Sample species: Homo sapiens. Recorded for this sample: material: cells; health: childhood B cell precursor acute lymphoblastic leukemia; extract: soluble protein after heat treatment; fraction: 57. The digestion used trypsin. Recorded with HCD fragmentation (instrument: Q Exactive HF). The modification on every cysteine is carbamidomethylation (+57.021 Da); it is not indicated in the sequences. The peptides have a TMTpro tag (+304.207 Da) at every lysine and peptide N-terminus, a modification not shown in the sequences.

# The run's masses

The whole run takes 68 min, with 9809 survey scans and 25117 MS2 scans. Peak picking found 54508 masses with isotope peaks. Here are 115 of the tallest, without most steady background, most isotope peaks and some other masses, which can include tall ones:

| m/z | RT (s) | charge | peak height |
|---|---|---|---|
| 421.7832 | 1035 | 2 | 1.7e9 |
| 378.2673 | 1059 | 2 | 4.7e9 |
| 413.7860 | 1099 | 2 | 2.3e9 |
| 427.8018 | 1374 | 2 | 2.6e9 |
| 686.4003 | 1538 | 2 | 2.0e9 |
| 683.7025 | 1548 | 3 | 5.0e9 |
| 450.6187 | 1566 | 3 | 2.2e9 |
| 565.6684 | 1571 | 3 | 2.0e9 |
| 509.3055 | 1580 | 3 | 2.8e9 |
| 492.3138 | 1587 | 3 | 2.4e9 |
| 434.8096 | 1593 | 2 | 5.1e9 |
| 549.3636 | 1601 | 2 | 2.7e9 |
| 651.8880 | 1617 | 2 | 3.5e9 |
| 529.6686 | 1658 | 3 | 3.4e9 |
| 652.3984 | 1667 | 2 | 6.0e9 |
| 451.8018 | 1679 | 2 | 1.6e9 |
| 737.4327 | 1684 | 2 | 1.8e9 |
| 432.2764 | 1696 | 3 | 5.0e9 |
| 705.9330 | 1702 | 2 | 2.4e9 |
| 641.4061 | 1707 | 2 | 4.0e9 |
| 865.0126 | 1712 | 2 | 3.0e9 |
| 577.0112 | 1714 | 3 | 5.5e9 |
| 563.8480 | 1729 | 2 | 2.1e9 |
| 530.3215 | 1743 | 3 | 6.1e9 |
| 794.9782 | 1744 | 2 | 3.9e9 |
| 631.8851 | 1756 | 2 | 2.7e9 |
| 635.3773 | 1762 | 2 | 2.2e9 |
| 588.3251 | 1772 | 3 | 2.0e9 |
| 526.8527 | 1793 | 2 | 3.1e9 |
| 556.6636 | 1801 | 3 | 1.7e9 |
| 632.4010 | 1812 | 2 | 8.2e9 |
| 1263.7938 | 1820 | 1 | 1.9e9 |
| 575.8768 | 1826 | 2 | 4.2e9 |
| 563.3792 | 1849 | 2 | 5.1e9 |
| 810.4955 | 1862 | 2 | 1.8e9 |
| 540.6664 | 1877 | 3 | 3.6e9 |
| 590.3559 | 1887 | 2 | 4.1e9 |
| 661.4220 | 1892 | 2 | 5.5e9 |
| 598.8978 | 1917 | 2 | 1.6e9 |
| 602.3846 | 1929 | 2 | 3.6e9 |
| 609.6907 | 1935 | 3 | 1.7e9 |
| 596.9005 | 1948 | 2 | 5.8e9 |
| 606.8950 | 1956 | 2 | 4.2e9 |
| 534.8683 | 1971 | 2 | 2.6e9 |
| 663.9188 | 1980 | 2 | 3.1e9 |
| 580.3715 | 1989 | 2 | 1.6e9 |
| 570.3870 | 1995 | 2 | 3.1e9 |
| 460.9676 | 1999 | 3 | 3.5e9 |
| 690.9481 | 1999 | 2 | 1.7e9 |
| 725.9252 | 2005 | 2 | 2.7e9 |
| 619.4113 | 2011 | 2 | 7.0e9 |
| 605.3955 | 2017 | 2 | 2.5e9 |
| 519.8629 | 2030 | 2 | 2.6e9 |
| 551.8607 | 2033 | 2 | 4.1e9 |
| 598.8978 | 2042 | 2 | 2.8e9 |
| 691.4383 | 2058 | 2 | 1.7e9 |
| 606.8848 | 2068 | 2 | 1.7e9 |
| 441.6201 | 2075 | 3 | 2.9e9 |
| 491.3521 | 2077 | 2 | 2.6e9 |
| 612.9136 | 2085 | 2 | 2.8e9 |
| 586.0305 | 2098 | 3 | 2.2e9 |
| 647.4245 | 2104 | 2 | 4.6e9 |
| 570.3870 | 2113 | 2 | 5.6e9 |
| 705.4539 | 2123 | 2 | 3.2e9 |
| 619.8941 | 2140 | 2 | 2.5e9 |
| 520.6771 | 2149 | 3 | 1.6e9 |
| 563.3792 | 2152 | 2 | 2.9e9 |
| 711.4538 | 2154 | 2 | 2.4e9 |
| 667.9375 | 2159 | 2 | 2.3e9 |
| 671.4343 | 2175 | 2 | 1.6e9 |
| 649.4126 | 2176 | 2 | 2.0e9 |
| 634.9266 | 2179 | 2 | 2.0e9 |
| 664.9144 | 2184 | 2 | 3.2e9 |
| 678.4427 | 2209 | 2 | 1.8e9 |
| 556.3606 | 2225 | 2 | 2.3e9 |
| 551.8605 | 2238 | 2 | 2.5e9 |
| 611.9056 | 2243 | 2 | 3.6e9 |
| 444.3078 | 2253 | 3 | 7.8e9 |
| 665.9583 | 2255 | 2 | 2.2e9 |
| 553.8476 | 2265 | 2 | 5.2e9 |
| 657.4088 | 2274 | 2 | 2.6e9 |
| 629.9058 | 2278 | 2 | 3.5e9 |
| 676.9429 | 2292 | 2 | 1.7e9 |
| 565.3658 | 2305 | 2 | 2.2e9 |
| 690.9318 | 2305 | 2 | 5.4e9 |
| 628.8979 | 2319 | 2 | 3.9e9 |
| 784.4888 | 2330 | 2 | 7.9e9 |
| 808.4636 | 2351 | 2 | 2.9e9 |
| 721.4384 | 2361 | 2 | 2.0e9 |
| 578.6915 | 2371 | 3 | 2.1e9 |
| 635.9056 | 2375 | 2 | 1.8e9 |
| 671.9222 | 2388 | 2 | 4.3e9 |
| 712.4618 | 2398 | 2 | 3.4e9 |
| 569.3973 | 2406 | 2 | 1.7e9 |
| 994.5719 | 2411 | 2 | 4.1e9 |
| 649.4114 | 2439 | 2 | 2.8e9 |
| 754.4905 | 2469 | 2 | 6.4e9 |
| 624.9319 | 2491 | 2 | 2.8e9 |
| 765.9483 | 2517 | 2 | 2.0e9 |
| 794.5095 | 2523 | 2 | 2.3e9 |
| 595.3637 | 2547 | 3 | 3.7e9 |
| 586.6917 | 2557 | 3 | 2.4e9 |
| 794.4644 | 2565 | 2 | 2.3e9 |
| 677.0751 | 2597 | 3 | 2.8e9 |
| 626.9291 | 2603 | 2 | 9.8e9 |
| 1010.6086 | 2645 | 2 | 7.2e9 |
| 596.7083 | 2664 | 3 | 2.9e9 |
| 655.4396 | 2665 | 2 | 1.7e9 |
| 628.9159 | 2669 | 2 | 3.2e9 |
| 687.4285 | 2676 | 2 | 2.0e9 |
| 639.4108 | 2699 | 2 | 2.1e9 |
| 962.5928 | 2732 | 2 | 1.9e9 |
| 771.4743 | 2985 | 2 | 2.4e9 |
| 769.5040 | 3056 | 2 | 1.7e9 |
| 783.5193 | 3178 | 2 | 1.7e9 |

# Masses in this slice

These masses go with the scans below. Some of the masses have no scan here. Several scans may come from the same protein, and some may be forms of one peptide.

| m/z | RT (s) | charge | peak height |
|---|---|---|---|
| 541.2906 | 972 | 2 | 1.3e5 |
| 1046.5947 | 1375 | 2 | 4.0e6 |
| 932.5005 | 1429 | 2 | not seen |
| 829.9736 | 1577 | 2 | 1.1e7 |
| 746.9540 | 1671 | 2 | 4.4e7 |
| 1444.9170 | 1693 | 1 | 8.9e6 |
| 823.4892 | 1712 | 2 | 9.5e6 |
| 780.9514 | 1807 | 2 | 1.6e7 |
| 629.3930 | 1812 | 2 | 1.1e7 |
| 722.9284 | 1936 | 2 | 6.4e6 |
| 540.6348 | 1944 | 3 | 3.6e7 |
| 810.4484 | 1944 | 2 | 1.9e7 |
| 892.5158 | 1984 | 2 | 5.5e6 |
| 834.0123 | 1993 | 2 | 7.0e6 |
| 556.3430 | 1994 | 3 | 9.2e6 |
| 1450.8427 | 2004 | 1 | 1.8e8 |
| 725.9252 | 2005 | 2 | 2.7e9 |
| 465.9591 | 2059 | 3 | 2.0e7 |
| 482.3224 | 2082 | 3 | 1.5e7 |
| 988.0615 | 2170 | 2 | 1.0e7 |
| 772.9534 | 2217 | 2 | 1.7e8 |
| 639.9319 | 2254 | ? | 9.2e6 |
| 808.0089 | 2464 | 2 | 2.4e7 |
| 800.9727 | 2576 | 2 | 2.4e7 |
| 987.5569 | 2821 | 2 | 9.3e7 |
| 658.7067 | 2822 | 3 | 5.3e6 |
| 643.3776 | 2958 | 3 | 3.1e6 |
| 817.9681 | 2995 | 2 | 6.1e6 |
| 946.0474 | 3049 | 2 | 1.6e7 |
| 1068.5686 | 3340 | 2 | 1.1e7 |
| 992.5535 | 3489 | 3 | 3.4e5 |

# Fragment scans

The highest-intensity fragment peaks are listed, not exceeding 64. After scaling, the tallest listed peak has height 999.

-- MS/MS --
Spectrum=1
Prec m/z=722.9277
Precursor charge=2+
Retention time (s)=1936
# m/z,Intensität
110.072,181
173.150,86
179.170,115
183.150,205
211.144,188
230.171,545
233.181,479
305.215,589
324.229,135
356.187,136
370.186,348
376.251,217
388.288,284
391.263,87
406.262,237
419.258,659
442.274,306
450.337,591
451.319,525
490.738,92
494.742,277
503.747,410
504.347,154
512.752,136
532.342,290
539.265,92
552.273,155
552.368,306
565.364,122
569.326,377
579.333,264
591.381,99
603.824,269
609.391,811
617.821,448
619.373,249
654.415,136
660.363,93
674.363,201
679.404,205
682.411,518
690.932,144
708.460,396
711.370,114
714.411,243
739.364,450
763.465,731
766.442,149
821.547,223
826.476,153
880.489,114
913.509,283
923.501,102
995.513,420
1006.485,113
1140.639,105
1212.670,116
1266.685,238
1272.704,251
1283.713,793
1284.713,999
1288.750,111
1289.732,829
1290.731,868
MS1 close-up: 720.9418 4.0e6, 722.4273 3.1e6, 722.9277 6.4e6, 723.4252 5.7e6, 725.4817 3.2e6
Putative peptide: INFSNNK - 0.80; NIFSNNK - 0.10
These differ by one swap of neighbours.
From: Slit homolog 2 protein (SLIT2, O94813), if the peptide is right
Assigned peaks, assuming the first: whole tag (305.215), y1+ (451.319), b2+ (532.342), y5+ (913.509), p-NH3++ (714.411), b3+ (679.404), a2+ (504.347), b4+ (766.442), y2+ (565.364), b5+ (880.489)

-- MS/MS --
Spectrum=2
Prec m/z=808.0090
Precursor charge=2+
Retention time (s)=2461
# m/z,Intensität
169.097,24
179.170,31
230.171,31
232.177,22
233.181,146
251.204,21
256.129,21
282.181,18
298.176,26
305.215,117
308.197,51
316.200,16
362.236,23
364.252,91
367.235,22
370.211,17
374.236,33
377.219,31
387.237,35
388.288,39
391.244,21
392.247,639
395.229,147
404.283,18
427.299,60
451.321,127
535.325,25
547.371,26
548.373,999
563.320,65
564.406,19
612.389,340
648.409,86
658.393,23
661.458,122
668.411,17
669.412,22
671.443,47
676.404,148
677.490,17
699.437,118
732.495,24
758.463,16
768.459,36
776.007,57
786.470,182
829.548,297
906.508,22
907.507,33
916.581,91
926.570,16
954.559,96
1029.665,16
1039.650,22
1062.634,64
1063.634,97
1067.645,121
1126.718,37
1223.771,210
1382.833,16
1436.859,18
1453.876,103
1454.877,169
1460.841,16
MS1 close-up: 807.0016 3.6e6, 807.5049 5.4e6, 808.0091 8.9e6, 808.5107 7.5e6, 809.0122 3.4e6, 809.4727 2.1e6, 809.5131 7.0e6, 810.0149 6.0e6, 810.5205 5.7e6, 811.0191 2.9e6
Putative peptide: SPPLSPALPK - 0.99
From: GRB10-interacting GYF protein 2 (GIGYF2, Q6Y7W6)
Assigned peaks: y2+ (548.373), b1+ (392.247), y9++ (612.389), y5+ (829.548), y9+ (1223.771), b5+ (786.470), internal PPLS (395.229), y1+ (451.321), y3+ (661.458), b8+ (1067.645), b4+ (699.437), whole tag (305.215), b7+ (954.559), a1+ (364.252), y6+ (916.581), internal PPLSPA (563.320), internal PPL (308.197), a4+ (671.443), y8+ (1126.718), b5-H2O+ (768.459), internal PLS (298.176), internal PA (169.097), y4+ (732.495), a8+ (1039.650), internal SPA (256.129), internal PAL (282.181), y7+ (1029.665), a7+ (926.570)

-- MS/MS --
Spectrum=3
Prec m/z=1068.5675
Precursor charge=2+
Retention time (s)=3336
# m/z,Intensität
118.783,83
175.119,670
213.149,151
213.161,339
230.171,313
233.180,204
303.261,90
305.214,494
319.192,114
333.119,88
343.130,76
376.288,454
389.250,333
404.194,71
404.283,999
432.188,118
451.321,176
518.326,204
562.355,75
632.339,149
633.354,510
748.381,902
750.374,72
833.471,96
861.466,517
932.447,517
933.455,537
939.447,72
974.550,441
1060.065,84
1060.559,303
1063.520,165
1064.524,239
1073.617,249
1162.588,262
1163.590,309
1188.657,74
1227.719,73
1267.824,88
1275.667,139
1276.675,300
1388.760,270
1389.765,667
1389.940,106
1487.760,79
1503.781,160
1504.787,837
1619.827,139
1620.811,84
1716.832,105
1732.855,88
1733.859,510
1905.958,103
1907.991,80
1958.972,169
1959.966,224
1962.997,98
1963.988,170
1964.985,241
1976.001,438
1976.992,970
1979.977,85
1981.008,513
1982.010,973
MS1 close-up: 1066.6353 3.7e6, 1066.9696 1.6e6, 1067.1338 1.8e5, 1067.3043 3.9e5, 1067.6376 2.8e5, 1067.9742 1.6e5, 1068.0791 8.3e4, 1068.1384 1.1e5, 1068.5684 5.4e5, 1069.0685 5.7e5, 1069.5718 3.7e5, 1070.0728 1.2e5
Putative peptide: VNDDIIVNW[+31.9898]VNETLR - 0.85; none of these - 0.15
From: Plastin-2 (LCP1, P13796)
Assigned peaks: b1+ (404.283), b4+ (748.381), b10+ (1504.787), y1+ (175.119), y7-NH3+ iso1 (933.455), b5+ (861.466), y7-NH3+ (932.447), b3+ (633.354), whole tag (305.214), a1+ (376.288), b6+ (974.550), internal IV (213.161), y3+ (389.250), y9+ iso1 (1163.590), y11+ (1388.760), y9+ (1162.588), b7+ (1073.617), b2+ (518.326), y8+ (1063.520), y12+ (1503.781), y5+ (632.339), y10+ (1275.667), internal VNW[+31.9898] (432.188), a5+ (833.471), y14+ (1732.855), internal NW[+31.9898] (333.119), p-NH3++ (1060.065), b10-NH3+ (1487.760)

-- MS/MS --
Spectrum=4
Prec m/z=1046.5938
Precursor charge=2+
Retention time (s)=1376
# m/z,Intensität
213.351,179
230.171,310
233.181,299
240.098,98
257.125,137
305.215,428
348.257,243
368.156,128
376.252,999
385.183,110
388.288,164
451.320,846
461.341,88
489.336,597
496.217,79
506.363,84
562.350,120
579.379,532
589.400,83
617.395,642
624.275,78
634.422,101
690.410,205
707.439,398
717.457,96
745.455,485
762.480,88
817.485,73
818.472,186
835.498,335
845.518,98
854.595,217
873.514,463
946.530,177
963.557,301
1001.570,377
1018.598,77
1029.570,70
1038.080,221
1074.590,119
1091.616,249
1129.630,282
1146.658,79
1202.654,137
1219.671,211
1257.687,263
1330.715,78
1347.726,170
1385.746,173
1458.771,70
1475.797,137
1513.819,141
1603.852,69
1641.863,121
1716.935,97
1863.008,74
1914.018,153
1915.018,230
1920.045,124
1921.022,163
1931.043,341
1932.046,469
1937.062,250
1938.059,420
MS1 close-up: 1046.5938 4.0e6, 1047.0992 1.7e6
Putative peptide: ALQQQQQQQQQK - 0.99
From: GRB10-interacting GYF protein 2 (GIGYF2, Q6Y7W6)
Assigned peaks: b1+ (376.252), y1+ (451.320), b3+ (617.395), b2+ (489.336), y2+ (579.379), b4+ (745.455), b5+ (873.514), whole tag (305.215), y3+ (707.439), b6+ (1001.570), y4+ (835.498), y5+ (963.557), b7+ (1129.630), b8+ (1257.687), y6+ (1091.616), a1+ (348.257), p-NH3++ (1038.080), y7+ (1219.671), y3-NH3+ (690.410), y4-NH3+ (818.472), y5-NH3+ (946.530), b9+ (1385.746), y8+ (1347.726), b10+ (1513.819), internal QQ (257.125), y7-NH3+ (1202.654), y9+ (1475.797), b11+ (1641.863), y2-NH3+ (562.350), y6-NH3+ (1074.590), internal QQQ (385.183), a5+ (845.518), y11+ (1716.935), a4+ (717.457), a2+ (461.341), a3+ (589.400), y8-NH3+ (1330.715), y4-H2O+ (817.485), y9-NH3+ (1458.771), y10+ (1603.852)

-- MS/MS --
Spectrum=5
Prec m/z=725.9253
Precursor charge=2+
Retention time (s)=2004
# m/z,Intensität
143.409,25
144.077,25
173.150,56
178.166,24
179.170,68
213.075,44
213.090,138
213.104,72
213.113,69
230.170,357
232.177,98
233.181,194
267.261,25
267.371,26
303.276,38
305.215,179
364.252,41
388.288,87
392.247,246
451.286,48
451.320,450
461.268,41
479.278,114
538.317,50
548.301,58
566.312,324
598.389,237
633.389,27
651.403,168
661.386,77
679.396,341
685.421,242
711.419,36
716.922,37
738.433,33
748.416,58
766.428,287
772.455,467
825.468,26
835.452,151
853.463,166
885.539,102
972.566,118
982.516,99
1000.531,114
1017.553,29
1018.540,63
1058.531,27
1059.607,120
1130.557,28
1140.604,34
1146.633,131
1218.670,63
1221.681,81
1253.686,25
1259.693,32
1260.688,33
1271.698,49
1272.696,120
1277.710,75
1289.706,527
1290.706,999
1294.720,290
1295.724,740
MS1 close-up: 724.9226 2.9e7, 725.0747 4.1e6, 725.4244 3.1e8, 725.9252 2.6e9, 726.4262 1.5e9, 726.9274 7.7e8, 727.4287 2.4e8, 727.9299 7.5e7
Putative peptide: SSSISSFK - 0.99
From: Plastin-2 (LCP1, P13796)
Assigned peaks: y4+ (772.455), y1+ (451.320), b4+ (679.396), b3+ (566.312), b5+ (766.428), b1+ (392.247), y3+ (685.421), y2+ (598.389), whole tag (305.215), a4+ (651.403), b6+ (853.463), b6-H2O+ (835.452), y7+ (1059.607), y6+ (972.566), b7+ (1000.531), b2+ (479.278), y5+ (885.539), b7-H2O+ (982.516), b4-H2O+ (661.386), b5-H2O+ (748.416), b3-H2O+ (548.301), a3+ (538.317), a2+ (451.286), a1+ (364.252), b2-H2O+ (461.268), p-H2O++ (716.922), a5+ (738.433), a6+ (825.468)

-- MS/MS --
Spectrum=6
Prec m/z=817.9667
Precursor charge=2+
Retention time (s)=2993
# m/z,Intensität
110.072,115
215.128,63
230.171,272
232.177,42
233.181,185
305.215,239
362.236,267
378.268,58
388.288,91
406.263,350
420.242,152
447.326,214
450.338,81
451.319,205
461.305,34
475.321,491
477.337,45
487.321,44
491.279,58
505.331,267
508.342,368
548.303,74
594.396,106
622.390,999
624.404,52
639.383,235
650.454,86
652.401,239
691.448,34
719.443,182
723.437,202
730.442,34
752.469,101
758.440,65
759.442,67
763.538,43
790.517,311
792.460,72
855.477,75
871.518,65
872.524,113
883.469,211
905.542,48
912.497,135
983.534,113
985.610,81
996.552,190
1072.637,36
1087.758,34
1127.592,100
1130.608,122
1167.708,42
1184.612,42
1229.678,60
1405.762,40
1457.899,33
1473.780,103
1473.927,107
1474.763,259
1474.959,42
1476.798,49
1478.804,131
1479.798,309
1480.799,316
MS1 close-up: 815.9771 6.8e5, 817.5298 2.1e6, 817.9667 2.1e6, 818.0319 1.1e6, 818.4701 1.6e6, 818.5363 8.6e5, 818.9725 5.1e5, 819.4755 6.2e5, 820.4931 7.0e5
Putative peptide: TVFACLMGK - 0.99
From: Plastin-2 (LCP1, P13796) (or a close relative)
Assigned peaks: y2+ (508.342), b1+ (406.263), b2+ (505.331), whole tag (305.215), b3+ (652.401), y3+ (639.383), b5+ (883.469), y1+ (451.319), b4+ (723.437), b6+ (996.552), y5+ (912.497), y7+ (1130.608), y6+ (983.534), y4+ (752.469), b7+ (1127.592), a5+ (855.477), y8+ (1229.678), a1+ (378.268), a3+ (624.404), a2+ (477.337), b2-H2O+ (487.321), b8+ (1184.612)

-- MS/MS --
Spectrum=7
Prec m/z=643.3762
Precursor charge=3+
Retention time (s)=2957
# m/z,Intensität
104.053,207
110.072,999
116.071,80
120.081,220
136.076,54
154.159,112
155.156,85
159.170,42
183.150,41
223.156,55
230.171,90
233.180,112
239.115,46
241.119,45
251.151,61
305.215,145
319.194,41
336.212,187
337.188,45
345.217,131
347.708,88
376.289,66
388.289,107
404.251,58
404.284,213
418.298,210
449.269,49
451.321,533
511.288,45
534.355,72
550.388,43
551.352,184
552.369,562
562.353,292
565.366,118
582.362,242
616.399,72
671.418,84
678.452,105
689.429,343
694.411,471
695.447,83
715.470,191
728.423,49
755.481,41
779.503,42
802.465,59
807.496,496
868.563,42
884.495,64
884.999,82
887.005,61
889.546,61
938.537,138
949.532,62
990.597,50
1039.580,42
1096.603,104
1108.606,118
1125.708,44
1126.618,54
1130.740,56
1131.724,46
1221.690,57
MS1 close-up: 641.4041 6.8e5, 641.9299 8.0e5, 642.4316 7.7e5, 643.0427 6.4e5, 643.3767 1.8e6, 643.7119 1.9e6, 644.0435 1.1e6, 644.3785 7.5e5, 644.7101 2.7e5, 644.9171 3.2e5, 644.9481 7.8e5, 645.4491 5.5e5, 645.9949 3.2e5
Putative peptide: VFE[+14.0157]LMTSLHTK - 0.90
From: Proteasome activator complex subunit 1 (PSME1, Q06323)
Assigned peaks: Imm-H (110.072), y2+ (552.369), y1+ (451.321), b4+ (807.496), b3+ (694.411), y3+ (689.429), Imm-F (120.081), b1+ (404.284), Imm-M (104.053), y3-H2O++ (336.212), b2+ (551.352), whole tag (305.215), b5+ (938.537), y3++ (345.217), b7-H2O+ (1108.606), y3-H2O+ (671.418), y2-H2O+ (534.355), a1+ (376.289), y5+ (889.546), internal LH (251.151), b8-H2O+ (1221.690), internal LH-CO (223.156), b7+ (1126.618), y6+ (990.597), internal HT (239.115), a4+ (779.503), b6+ (1039.580)

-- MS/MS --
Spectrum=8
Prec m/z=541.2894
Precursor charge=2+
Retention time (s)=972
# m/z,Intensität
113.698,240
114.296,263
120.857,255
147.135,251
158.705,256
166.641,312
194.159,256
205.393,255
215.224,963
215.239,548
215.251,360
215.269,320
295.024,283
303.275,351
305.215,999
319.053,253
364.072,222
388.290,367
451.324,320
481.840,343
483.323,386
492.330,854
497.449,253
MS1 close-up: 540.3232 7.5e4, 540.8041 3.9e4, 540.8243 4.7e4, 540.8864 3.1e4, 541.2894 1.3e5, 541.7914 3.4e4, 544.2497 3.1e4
Putative peptide: unassigned

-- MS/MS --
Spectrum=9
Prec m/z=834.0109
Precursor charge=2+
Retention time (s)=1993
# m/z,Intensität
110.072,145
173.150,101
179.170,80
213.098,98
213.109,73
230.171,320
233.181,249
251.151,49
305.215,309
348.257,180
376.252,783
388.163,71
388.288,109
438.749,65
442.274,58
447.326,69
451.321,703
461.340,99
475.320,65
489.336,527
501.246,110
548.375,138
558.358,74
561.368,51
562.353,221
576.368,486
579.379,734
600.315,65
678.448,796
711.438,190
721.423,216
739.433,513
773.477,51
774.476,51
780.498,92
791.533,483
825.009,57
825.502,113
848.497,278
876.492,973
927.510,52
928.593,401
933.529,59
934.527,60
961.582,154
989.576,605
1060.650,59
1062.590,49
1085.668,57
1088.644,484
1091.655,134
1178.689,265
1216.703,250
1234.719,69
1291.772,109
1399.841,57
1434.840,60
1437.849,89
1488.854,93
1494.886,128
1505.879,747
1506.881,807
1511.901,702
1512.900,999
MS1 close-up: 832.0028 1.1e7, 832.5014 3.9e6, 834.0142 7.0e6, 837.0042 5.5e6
Putative peptide: AISYHLVQK - 0.99
From: FAST kinase domain-containing protein 4 (TBRG4, Q969Z0)
Assigned peaks: b5+ (876.492), y3+ (678.448), b1+ (376.252), y2+ (579.379), y1+ (451.321), b6+ (989.576), b2+ (489.336), b4+ (739.433), b3+ (576.368), b7+ (1088.644), y4+ (791.533), y5+ (928.593), whole tag (305.215), a5+ (848.497), y7+ (1178.689), b8+ (1216.703), y2-NH3+ (562.353), b4-H2O+ (721.423), a4+ (711.438), a1+ (348.257), a6+ (961.582), Imm-H (110.072), a3+ (548.375), y6+ (1091.655), p-NH3++ (825.502), internal ISYH (501.246), y8+ (1291.772), a2+ (461.340), b3-H2O+ (558.358), internal SYH (388.163), b5++ (438.749), a7+ (1060.650), p-H2O++ (825.009), y2-H2O+ (561.368), internal HL (251.151)

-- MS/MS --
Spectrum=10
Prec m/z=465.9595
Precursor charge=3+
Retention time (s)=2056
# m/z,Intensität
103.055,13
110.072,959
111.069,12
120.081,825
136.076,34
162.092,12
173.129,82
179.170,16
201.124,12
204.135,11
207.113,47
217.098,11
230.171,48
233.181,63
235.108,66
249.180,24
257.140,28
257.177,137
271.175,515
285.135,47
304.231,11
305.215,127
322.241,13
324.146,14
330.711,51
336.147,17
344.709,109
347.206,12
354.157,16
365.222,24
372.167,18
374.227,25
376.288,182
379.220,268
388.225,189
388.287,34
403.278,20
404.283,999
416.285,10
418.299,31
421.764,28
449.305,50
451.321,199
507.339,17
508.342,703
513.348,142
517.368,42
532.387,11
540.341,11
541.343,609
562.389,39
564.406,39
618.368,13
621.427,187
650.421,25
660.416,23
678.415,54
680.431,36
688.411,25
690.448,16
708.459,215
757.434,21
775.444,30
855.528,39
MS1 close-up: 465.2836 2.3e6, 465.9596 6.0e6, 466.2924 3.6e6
Putative peptide: VHFSIGK - 0.99
From: E3 ubiquitin-protein ligase MYCBP2 (MYCBP2, O75592)
Assigned peaks: b1+ (404.283), Imm-H (110.072), Imm-F (120.081), y2+ (508.342), b2+ (541.343), b2++ (271.175), b4-H2O++ (379.220), y4+ (708.459), y1+ (451.321), b4++ (388.225), y3+ (621.427), a1+ (376.288), a2+ (513.348), whole tag (305.215), b3++ (344.709), internal SI-CO (173.129), internal FS (235.108), internal FS-CO (207.113), internal HF (285.135), y5+ (855.528), b4+ (775.444), internal HF-CO (257.140), b3+ (688.411), a3+ (660.416), b4-H2O+ (757.434), internal HFS (372.167), y4-H2O+ (690.448), internal HFS-H2O (354.157), internal SI (201.124), internal FS-H2O (217.098)

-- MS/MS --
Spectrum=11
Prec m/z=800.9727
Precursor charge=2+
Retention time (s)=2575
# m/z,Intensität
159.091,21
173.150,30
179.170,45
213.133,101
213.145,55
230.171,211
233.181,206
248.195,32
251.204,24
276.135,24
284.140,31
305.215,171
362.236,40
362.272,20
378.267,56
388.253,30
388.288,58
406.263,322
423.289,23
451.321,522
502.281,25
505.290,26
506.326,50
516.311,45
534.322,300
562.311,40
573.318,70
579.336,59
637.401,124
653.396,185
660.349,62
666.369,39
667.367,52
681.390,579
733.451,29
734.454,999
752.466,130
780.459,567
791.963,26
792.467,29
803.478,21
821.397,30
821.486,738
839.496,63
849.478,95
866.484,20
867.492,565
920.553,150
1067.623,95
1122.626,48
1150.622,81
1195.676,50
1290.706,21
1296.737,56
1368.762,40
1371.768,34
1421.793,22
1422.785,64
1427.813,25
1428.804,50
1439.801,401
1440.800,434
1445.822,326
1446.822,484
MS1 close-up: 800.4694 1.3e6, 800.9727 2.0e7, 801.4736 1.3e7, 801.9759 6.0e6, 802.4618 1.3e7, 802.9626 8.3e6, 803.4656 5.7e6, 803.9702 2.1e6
Putative peptide: TQFVSPWK - 0.99
From: AP-3 complex subunit beta-1 (AP3B1, O00203)
Assigned peaks: y3+ (734.454), y4+ (821.486), b3+ (681.390), b4+ (780.459), b5+ (867.492), y1+ (451.321), b1+ (406.263), b2+ (534.322), a3+ (653.396), whole tag (305.215), y5+ (920.553), a4+ (752.466), y2+ (637.401), b5-H2O+ (849.478), y6+ (1067.623), b7+ (1150.622), a5+ (839.496), a1+ (378.267), a2+ (506.326), y7+ (1195.676), a7+ (1122.626), b2-H2O+ (516.311), internal PW (284.140), p-H2O++ iso1 (792.467), p-H2O++ (791.963), internal QF (276.135), y4-H2O+ (803.478), Imm-W (159.091)

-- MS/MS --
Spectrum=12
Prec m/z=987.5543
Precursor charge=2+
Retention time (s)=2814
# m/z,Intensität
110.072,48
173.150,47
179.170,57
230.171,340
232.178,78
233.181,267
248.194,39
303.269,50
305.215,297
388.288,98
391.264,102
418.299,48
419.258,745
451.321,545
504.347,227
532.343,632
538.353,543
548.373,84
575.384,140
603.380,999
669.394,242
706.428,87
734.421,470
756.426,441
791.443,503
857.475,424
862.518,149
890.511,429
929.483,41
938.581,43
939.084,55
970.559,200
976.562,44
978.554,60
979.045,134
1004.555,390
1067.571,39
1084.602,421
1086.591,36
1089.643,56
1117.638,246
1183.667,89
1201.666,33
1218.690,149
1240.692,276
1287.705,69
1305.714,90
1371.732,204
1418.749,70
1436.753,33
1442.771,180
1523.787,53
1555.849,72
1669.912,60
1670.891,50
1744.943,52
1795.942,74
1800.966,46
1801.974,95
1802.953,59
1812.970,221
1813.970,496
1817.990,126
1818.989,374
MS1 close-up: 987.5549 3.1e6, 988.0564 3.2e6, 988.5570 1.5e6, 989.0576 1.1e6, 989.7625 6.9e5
Putative peptide: NLAMGVNLTSMSK - 0.99
From: Proliferating cell nuclear antigen (PCNA, P12004)
Assigned peaks: b3+ (603.380), b1+ (419.258), b2+ (532.343), y1+ (451.321), y2+ (538.353), b5+ (791.443), b4+ (734.421), y4+ (756.426), b6+ (890.511), y5+ (857.475), y7+ (1084.602), b7+ (1004.555), whole tag (305.215), y9+ (1240.692), b8+ (1117.638), y3+ (669.394), a2+ (504.347), y10+ (1371.732), y6+ (970.559), y11+ (1442.771), a6+ (862.518), b9+ (1218.690), a3+ (575.384), p-NH3++ (979.045), a1+ (391.264), b10+ (1305.714), y8+ (1183.667), a4+ (706.428), y12+ (1555.849), b11-H2O+ (1418.749), b10-H2O+ (1287.705), p-H2O++ (978.554), a8+ (1089.643), b12+ (1523.787), a7+ (976.562), y7-NH3+ (1067.571), b11+ (1436.753), b9-NH3+ (1201.666)

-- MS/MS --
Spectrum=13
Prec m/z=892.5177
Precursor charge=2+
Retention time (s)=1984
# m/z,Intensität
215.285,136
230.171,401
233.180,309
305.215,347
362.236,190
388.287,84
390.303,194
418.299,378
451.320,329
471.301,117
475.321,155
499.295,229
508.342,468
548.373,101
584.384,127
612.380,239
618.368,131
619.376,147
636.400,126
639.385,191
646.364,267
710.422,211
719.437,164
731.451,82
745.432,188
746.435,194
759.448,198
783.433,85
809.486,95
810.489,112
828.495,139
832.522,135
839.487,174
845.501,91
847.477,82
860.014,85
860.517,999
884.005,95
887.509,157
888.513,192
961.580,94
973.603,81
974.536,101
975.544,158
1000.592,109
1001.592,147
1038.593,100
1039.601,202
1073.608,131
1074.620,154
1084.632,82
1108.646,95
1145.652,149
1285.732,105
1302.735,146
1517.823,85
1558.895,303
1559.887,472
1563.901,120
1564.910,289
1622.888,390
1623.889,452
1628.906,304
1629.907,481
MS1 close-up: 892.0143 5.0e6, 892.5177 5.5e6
Putative peptide: GHFVTQVAMGK isolated at M+1 - 0.99
From: E3 ubiquitin-protein ligase MYCBP2 (MYCBP2, O75592)
Assigned peaks: y2+ (508.342), whole tag (305.215), y1+ (451.320), b3+ (646.364), b2+ (499.295), y4+ (710.422), y7+ iso1 (1039.601), b4+ iso1 (746.435), y3+ (639.385), b1+ (362.236), b4+ (745.432), b6+ iso1 (975.544), b7+ iso1 (1074.620), a3+ iso1 (619.376), a3+ (618.368), b7+ (1073.608), a2+ (471.301), y5+ iso1 (810.489), b6+ (974.536), y7+ (1038.593), y5+ (809.486)

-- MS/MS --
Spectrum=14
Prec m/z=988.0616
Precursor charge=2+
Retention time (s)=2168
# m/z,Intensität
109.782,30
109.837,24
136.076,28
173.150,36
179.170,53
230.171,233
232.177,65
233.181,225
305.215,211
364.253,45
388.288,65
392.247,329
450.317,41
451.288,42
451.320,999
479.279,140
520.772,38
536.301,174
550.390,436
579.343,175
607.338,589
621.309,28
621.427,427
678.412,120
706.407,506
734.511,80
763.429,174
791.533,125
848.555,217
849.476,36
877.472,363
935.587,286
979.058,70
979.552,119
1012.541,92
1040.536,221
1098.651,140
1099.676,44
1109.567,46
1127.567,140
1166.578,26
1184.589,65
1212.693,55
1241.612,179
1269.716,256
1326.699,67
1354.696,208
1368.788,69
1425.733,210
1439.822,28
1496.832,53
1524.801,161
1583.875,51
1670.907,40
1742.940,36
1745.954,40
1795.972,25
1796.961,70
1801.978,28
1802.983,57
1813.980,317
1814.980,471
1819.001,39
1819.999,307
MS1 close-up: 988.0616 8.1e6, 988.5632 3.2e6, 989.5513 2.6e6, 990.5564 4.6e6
Putative peptide: SSGAVGNYSGGLAVK - 0.99
From: Methylated-DNA--protein-cysteine methyltransferase (MGMT, P16455)
Assigned peaks: y1+ (451.320), b4+ (607.338), b5+ (706.407), y2+ (550.390), y3+ (621.427), b7+ (877.472), b1+ (392.247), y7+ (935.587), y10+ (1269.716), b8+ (1040.536), y6+ (848.555), whole tag (305.215), b13+ (1425.733), b12+ (1354.696), b11+ (1241.612), a4+ (579.343), b3+ (536.301), b6+ (763.429), b14+ (1524.801), b9+ (1127.567), y8+ (1098.651), b2+ (479.279), y5+ (791.533), a5+ (678.412), p-NH3++ (979.552), a8+ (1012.541), y4+ (734.511), p-H2O++ (979.058), y11+ (1368.788), a12+ (1326.699), b10+ (1184.589), y9+ (1212.693), y13+ (1496.832), y14+ (1583.875), b9-H2O+ (1109.567), a1+ (364.253), a2+ (451.288), a7+ (849.476), Imm-Y (136.076), y12+ (1439.822), b10-H2O+ (1166.578)

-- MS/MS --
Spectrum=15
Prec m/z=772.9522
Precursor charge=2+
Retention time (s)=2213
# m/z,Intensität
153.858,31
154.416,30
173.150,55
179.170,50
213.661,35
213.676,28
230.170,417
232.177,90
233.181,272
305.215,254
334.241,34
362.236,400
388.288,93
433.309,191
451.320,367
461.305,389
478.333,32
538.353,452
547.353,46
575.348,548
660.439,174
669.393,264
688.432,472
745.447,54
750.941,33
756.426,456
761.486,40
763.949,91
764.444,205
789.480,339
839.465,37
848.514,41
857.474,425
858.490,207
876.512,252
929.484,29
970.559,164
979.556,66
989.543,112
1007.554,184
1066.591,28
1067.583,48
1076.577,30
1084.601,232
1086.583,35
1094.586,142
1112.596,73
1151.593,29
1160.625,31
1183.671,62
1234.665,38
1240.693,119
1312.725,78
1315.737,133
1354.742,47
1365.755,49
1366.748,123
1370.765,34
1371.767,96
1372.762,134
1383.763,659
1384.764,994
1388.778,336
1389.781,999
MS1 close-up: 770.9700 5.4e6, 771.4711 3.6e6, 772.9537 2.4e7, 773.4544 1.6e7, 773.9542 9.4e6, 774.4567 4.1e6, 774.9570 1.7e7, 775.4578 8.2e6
Relative to scan 12, this peptide measures about 429.20 Da lighter. Recurring here: that scan's y1+, y2+, y3+, y4+, y5+, y6+, y7+ and y8+. Shifted by that mass: scan 12's b5+ to 362.236 (b1+ here), b6+ to 461.305 (b2+ here), b7+ to 575.348 (b3+ here), b8+ to 688.432 (b4+ here), b9+ to 789.480 (b5+ here).
Putative peptide: GVNLTSMSK - 0.99
From: Proliferating cell nuclear antigen (PCNA, P12004)
Assigned peaks: b3+ (575.348), b4+ (688.432), y4+ (756.426), y2+ (538.353), y5+ (857.474), b1+ (362.236), b2+ (461.305), y1+ (451.320), b5+ (789.480), y3+ (669.393), whole tag (305.215), b6+ (876.512), y7+ (1084.601), p-NH3++ (764.444), a2+ (433.309), b7+ (1007.554), a4+ (660.439), y6+ (970.559), b8+ (1094.586), b7-H2O+ (989.543), p-H2O++ (763.949), a7+ (979.556), y8+ (1183.671), y7-NH3+ (1067.583), a3+ (547.353), a6+ (848.514), a5+ (761.486), y5-H2O+ (839.465), a1+ (334.241), b8-H2O+ (1076.577), y7-H2O+ (1066.591)

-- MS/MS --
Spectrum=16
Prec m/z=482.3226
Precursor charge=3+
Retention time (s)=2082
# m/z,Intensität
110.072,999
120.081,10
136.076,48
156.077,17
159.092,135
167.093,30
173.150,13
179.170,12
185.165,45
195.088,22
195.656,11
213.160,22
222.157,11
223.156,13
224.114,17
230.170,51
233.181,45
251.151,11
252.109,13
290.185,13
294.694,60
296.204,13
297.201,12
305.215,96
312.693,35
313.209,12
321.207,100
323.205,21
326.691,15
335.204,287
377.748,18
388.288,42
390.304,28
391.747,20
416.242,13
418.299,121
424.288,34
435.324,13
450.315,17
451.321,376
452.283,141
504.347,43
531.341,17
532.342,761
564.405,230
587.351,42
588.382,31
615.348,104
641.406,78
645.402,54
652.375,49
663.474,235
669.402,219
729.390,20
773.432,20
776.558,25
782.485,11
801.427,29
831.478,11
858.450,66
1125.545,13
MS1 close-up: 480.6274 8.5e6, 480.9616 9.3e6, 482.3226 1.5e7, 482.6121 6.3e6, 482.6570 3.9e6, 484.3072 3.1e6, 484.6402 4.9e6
Putative peptide: INHIVLK - 0.99
From: E3 ubiquitin-protein ligase MYCBP2 (MYCBP2, O75592)
Assigned peaks: Imm-H (110.072), b2+ (532.342), y1+ (451.321), b3++ (335.204), y3+ (663.474), y2+ (564.405), b3+ (669.402), b1+ (418.299), whole tag (305.215), a3+ (641.406), b3-NH3+ (652.375), internal IV-CO (185.165), a2+ (504.347), a1+ (390.304), y4+ (776.558), internal IV (213.160), b4++ (391.747), internal NH-CO (224.114), b3-NH3++ (326.691), internal HI-CO (223.156), internal NH (252.109), internal HI (251.151), b4+ (782.485)

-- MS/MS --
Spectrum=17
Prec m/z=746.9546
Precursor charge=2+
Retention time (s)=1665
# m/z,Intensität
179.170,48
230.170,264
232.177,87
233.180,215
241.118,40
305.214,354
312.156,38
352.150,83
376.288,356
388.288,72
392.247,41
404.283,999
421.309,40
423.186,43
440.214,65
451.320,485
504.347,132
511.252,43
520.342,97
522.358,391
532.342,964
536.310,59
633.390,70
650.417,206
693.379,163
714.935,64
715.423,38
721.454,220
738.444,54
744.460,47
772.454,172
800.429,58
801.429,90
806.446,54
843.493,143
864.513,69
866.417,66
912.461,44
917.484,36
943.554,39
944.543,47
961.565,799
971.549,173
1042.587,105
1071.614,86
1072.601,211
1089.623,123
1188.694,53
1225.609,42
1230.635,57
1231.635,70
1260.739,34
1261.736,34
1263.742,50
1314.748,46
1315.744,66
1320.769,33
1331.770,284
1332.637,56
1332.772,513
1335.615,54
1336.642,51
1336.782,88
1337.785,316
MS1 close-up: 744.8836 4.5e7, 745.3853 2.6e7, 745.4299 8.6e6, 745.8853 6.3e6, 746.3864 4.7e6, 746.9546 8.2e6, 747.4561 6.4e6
Putative peptide: VQPE[+14.0157]AQAK - 0.90
From: Proteasome activator complex subunit 1 (PSME1, Q06323)
Assigned peaks: b1+ (404.283), b2+ (532.342), y6+ (961.565), y1+ (451.320), y2+ (522.358), a1+ (376.288), whole tag (305.214), y4+ (721.454), y7-NH3+ (1072.601), y3+ (650.417), b6+ (971.549), b4+ (772.454), b5+ (843.493), a2+ (504.347), y7+ (1089.623), b7+ (1042.587), y7-H2O+ (1071.614), y3-NH3+ (633.390), y5+ (864.513), internal QPE[+14.0157]A (440.214), y7-H2O++ (536.310), p-NH3++ (738.444), y6-NH3+ (944.543), a4+ (744.460), internal PE[+14.0157]AQA (511.252), internal PE[+14.0157] (241.118), y6-H2O+ (943.554), internal PE[+14.0157]A (312.156)

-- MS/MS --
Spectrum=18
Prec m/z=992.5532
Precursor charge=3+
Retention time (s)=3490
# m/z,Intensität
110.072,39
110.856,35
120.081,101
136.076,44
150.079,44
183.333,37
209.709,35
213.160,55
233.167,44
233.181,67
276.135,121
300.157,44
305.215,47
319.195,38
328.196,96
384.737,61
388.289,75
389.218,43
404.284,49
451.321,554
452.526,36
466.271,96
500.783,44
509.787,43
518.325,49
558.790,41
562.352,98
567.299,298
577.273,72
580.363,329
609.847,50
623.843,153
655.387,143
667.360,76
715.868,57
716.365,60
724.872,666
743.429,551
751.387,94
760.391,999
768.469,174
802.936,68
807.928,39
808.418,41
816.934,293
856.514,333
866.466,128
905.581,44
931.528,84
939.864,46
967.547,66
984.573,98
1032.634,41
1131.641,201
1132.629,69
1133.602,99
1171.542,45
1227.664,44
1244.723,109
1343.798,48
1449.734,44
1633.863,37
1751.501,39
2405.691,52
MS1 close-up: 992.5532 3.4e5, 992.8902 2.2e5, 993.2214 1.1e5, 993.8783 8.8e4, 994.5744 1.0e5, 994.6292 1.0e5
Putative peptide: VNHLYSDLSDALVIFQLYEK - 0.99
From: Plastin-2 (LCP1, P13796)
Assigned peaks: b11++ (760.391), b10++ (724.872), y1+ (451.321), y3+ (743.429), y4+ (856.514), y2+ (580.363), b7++ (567.299), b12++ (816.934), y6+ (1131.641), b4+ (768.469), b8++ (623.843), b3+ (655.387), b13++ (866.466), internal FQ (276.135), y7+ (1244.723), Imm-F (120.081), b7+ (1133.602), y5+ (984.573), y2-H2O+ (562.352), b3++ (328.196), b5++ (466.271), b11-H2O++ (751.387), b5+ (931.528), b9++ (667.360), y5-NH3+ (967.547), b4++ (384.737), b10-NH3++ (716.365), b10-H2O++ (715.868), internal LV (213.160), b2+ (518.325), b1+ (404.284), y8+ (1343.798), whole tag (305.215), Imm-Y (136.076), internal DAL (300.157), b6-H2O++ (500.783), b6++ (509.787), internal IFQ (389.218), b7-NH3++ (558.790), b12-NH3++ (808.418), b12-H2O++ (807.928), Imm-H (110.072), b3-H2O++ (319.195)

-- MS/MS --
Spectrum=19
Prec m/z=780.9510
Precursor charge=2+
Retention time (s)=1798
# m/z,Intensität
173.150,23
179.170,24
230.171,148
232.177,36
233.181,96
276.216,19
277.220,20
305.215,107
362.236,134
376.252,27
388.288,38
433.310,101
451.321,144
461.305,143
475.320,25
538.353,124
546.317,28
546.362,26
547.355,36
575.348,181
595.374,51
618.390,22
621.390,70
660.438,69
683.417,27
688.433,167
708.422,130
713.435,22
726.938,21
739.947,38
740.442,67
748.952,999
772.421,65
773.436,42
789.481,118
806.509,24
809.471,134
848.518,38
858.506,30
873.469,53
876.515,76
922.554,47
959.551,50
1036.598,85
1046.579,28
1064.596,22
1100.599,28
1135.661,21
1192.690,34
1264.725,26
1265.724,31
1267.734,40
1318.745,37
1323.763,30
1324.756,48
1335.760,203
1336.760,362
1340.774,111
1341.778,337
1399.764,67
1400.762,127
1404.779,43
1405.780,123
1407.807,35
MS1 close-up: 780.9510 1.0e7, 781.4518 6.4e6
Against scan 15, this peptide measures about 16.00 Da heavier. Shared peaks include scan 15's b1+, b2+, b3+, b4+, b5+, b6+, y1+ and y2+. Shifted by that mass: scan 15's y4+ to 772.421, y5+ to 873.469, y7+ to 1100.599.
Putative peptide: GVNLTSM[+15.9949]SK - 0.99
From: Proliferating cell nuclear antigen (PCNA, P12004)
Assigned peaks: p-CH4SO++ (748.952), b3+ (575.348), b4+ (688.433), y1+ (451.321), b2+ (461.305), b1+ (362.236), y5-CH4SO+ (809.471), y4-CH4SO+ (708.422), y2+ (538.353), b5+ (789.481), whole tag (305.215), a2+ (433.310), y7-CH4SO+ (1036.598), b6+ (876.515), y3-CH4SO+ (621.390), a4+ (660.438), y4+ (772.421), y5+ (873.469), b7-CH4SO+ (959.551), y6-CH4SO+ (922.554), a6+ (848.518), a3+ (547.355), b6-H2O+ (858.506), b8-CH4SO+ (1046.579), y7+ (1100.599), y8-CH4SO+ (1135.661)

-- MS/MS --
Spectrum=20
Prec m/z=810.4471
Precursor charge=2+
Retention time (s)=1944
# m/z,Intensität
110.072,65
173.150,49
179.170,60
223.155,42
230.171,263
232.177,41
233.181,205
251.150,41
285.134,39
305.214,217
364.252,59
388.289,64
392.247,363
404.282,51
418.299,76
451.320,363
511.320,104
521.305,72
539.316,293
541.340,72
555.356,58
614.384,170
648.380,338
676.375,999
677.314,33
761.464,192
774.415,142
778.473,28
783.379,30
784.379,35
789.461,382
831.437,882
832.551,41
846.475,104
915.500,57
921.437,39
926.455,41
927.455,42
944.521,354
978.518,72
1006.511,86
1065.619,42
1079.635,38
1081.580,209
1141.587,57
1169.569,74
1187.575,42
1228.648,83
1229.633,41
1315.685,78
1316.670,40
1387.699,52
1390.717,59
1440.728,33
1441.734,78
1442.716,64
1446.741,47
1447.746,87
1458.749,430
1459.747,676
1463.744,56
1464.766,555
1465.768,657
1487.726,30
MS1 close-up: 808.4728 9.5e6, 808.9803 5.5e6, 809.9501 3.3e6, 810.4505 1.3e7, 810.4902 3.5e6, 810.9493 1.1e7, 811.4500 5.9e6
Putative peptide: SFHIGCYK - 0.99
From: Thyroid receptor-interacting protein 6 (TRIP6, Q15654)
Assigned peaks: b3+ (676.375), y4+ (831.437), b4+ (789.461), b1+ (392.247), y1+ (451.320), y5+ (944.521), a3+ (648.380), b2+ (539.316), whole tag (305.214), y6+ (1081.580), a4+ (761.464), y2+ (614.384), y3+ (774.415), b5+ (846.475), a2+ (511.320), b6+ (1006.511), y7+ (1228.648), b7+ (1169.569), b2-H2O+ (521.305), a6+ (978.518), Imm-H (110.072), a1+ (364.252), a7+ (1141.587), internal HI-CO (223.155), internal HI (251.150), internal FH (285.134)

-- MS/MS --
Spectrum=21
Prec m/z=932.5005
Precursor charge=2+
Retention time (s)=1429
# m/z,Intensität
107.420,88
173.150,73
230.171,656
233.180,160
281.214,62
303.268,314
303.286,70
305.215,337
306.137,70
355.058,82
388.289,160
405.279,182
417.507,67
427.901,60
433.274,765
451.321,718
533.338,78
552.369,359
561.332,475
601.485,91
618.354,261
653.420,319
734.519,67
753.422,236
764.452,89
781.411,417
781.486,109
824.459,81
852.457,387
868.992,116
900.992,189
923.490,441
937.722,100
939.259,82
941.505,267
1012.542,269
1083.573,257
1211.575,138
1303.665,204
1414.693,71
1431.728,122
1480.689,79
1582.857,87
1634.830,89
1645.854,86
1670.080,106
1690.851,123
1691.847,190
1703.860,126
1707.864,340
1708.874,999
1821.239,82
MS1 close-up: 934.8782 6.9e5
Putative peptide: QQGYAACQTTK - 0.99
From: Slit homolog 2 protein (SLIT2, O94813)
Assigned peaks: b1+ (433.274), y1+ (451.321), b2+ (561.332), b6+ (923.490), b4+ (781.411), b5+ (852.457), y2+ (552.369), whole tag (305.215), y3+ (653.420), y6+ (1012.542), y5+ (941.505), b3+ (618.354), y7+ (1083.573), a4+ (753.422), y9+ (1303.665), a1+ (405.279), b8+ (1211.575), y10+ (1431.728), y4-NH3+ (764.452), a5+ (824.459), a2+ (533.338), y10-NH3+ (1414.693)

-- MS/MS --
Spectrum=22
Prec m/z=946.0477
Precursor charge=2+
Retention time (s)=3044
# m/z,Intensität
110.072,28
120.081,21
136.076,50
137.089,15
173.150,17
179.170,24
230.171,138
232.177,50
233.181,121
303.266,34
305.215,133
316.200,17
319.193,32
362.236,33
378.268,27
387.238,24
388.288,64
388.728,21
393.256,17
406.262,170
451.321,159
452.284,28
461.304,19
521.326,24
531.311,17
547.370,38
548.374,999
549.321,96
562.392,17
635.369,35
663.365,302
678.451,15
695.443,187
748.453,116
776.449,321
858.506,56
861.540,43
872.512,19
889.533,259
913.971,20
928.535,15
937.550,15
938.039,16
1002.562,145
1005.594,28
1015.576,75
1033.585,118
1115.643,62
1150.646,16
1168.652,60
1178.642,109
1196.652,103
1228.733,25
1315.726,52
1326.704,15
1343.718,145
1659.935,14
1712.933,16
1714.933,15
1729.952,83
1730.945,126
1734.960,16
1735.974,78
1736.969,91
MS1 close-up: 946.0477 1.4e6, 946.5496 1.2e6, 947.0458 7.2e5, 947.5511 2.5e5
Putative peptide: TE[+14.0157]NLLGSYFPK - 0.90
From: Proteasome activator complex subunit 1 (PSME1, Q06323)
Assigned peaks: y2+ (548.374), b4+ (776.449), b3+ (663.365), b5+ (889.533), y3+ (695.443), b1+ (406.262), y1+ (451.321), b9+ (1343.718), y6+ (1002.562), whole tag (305.215), b7+ (1033.585), a4+ (748.453), b8-H2O+ (1178.642), b8+ (1196.652), b2+ (549.321), b7-H2O+ (1015.576), y7+ (1115.643), a8+ (1168.652), y4+ (858.506), a9+ (1315.726), Imm-Y (136.076), a5+ (861.540), a3+ (635.369), a7+ (1005.594), a1+ (378.268), y8+ (1228.733), a2+ (521.326), Imm-F (120.081), b5-NH3+ (872.512), b2-H2O+ (531.311), b9-NH3+ (1326.704)

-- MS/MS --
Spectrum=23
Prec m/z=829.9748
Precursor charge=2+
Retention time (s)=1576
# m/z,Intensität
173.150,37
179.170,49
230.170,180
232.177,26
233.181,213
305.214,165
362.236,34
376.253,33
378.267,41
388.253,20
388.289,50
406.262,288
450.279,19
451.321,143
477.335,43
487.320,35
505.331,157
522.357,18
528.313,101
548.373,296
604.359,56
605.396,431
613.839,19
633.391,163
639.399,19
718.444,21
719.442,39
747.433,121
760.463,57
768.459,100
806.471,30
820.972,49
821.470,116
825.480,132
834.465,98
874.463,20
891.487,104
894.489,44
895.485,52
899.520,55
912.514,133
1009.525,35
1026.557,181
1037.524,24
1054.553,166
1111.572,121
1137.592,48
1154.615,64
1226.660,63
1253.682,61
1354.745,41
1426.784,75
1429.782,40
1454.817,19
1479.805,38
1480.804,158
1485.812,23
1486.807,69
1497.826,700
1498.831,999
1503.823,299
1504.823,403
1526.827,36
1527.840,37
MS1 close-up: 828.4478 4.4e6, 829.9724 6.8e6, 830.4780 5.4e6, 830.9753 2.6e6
Putative peptide: TVQNSGYGPK - 0.99
From: E3 ubiquitin-protein ligase MYCBP2 (MYCBP2, O75592)
Assigned peaks: y3+ (605.396), y2+ (548.373), b1+ (406.262), y7+ (1026.557), b7+ (1054.553), whole tag (305.214), b3+ (633.391), b2+ (505.331), y1+ (451.321), y6+ (912.514), y5+ (825.480), b4+ (747.433), b8+ (1111.572), b6+ (891.487), y4+ (768.459), b5+ (834.465), y8+ (1154.615), y9+ (1253.682), y6-NH3+ (895.485), p-H2O++ (820.972), y8-NH3+ (1137.592), a2+ (477.335), a1+ (378.267), a4+ (719.442), b2-H2O+ (487.320), y7-NH3+ (1009.525), a5+ (806.471), b7-NH3+ (1037.524), b6-NH3+ (874.463)

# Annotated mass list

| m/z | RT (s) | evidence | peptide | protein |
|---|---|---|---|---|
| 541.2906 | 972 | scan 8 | unassigned | - |
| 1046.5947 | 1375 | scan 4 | ALQQQQQQQQQK | GIGYF2 |
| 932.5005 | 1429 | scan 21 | QQGYAACQTTK | SLIT2 |
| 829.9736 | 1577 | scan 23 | TVQNSGYGPK | MYCBP2 |
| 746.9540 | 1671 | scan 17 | VQPE[+14.0157]AQAK | PSME1 |
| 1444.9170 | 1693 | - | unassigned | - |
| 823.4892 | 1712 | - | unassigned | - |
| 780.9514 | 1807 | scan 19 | GVNLTSM[+15.9949]SK | PCNA |
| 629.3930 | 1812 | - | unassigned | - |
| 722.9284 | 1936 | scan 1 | INFSNNK (uncertain) | SLIT2, if the peptide is right |
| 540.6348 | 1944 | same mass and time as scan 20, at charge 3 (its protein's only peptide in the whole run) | SFHIGCYK | TRIP6 (rests on one peptide) |
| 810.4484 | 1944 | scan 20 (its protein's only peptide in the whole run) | SFHIGCYK | TRIP6 (rests on one peptide) |
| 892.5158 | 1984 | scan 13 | GHFVTQVAMGK isolated at M+1 | MYCBP2 |
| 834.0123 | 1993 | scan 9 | AISYHLVQK | TBRG4 |
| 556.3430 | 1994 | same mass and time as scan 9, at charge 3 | AISYHLVQK | TBRG4 |
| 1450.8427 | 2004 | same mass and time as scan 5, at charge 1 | SSSISSFK | LCP1 |
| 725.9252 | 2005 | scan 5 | SSSISSFK | LCP1 |
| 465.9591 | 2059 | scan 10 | VHFSIGK | MYCBP2 |
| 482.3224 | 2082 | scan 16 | INHIVLK | MYCBP2 |
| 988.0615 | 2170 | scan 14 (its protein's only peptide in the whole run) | SSGAVGNYSGGLAVK | MGMT (rests on one peptide) |
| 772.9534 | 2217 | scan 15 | GVNLTSMSK | PCNA |
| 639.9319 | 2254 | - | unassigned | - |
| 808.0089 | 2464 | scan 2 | SPPLSPALPK | GIGYF2 |
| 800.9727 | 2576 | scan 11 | TQFVSPWK | AP3B1 |
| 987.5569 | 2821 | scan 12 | NLAMGVNLTSMSK | PCNA |
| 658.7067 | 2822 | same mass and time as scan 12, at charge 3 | NLAMGVNLTSMSK | PCNA |
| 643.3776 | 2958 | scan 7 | VFE[+14.0157]LMTSLHTK | PSME1 |
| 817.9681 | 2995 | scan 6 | TVFACLMGK | LCP1 (or a close relative) |
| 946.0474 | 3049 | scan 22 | TE[+14.0157]NLLGSYFPK | PSME1 |
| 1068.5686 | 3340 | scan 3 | VNDDIIVNW[+31.9898]VNETLR | LCP1 |
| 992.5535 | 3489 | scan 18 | VNHLYSDLSDALVIFQLYEK | LCP1 |

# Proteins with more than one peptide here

- Scans 2 and 4: 2 peptides of GRB10-interacting GYF protein 2 (GIGYF2, Q6Y7W6). These scans cover residues 26-35 and 974-985 of its 1299 residues.
- Scans 3, 5, 6 and 18: 4 peptides of Plastin-2 (LCP1, P13796). These scans cover residues 413-432, 516-530, 535-542 and 614-622 of its 627 residues. 1 of the peptides could also come from a close relative.
- Scans 7, 17 and 22: 3 peptides of Proteasome activator complex subunit 1 (PSME1, Q06323). These scans cover residues 6-13, 25-35 and 156-166 of its 249 residues.
- Scans 10, 13, 16 and 23: 4 peptides of E3 ubiquitin-protein ligase MYCBP2 (MYCBP2, O75592). These scans cover residues 680-690, 2073-2082, 2967-2973 and 4482-4488 of its 4678 residues.
- Scans 12, 15 and 19: 2 peptides of Proliferating cell nuclear antigen (PCNA, P12004). These scans cover residues 65-77 of its 261 residues.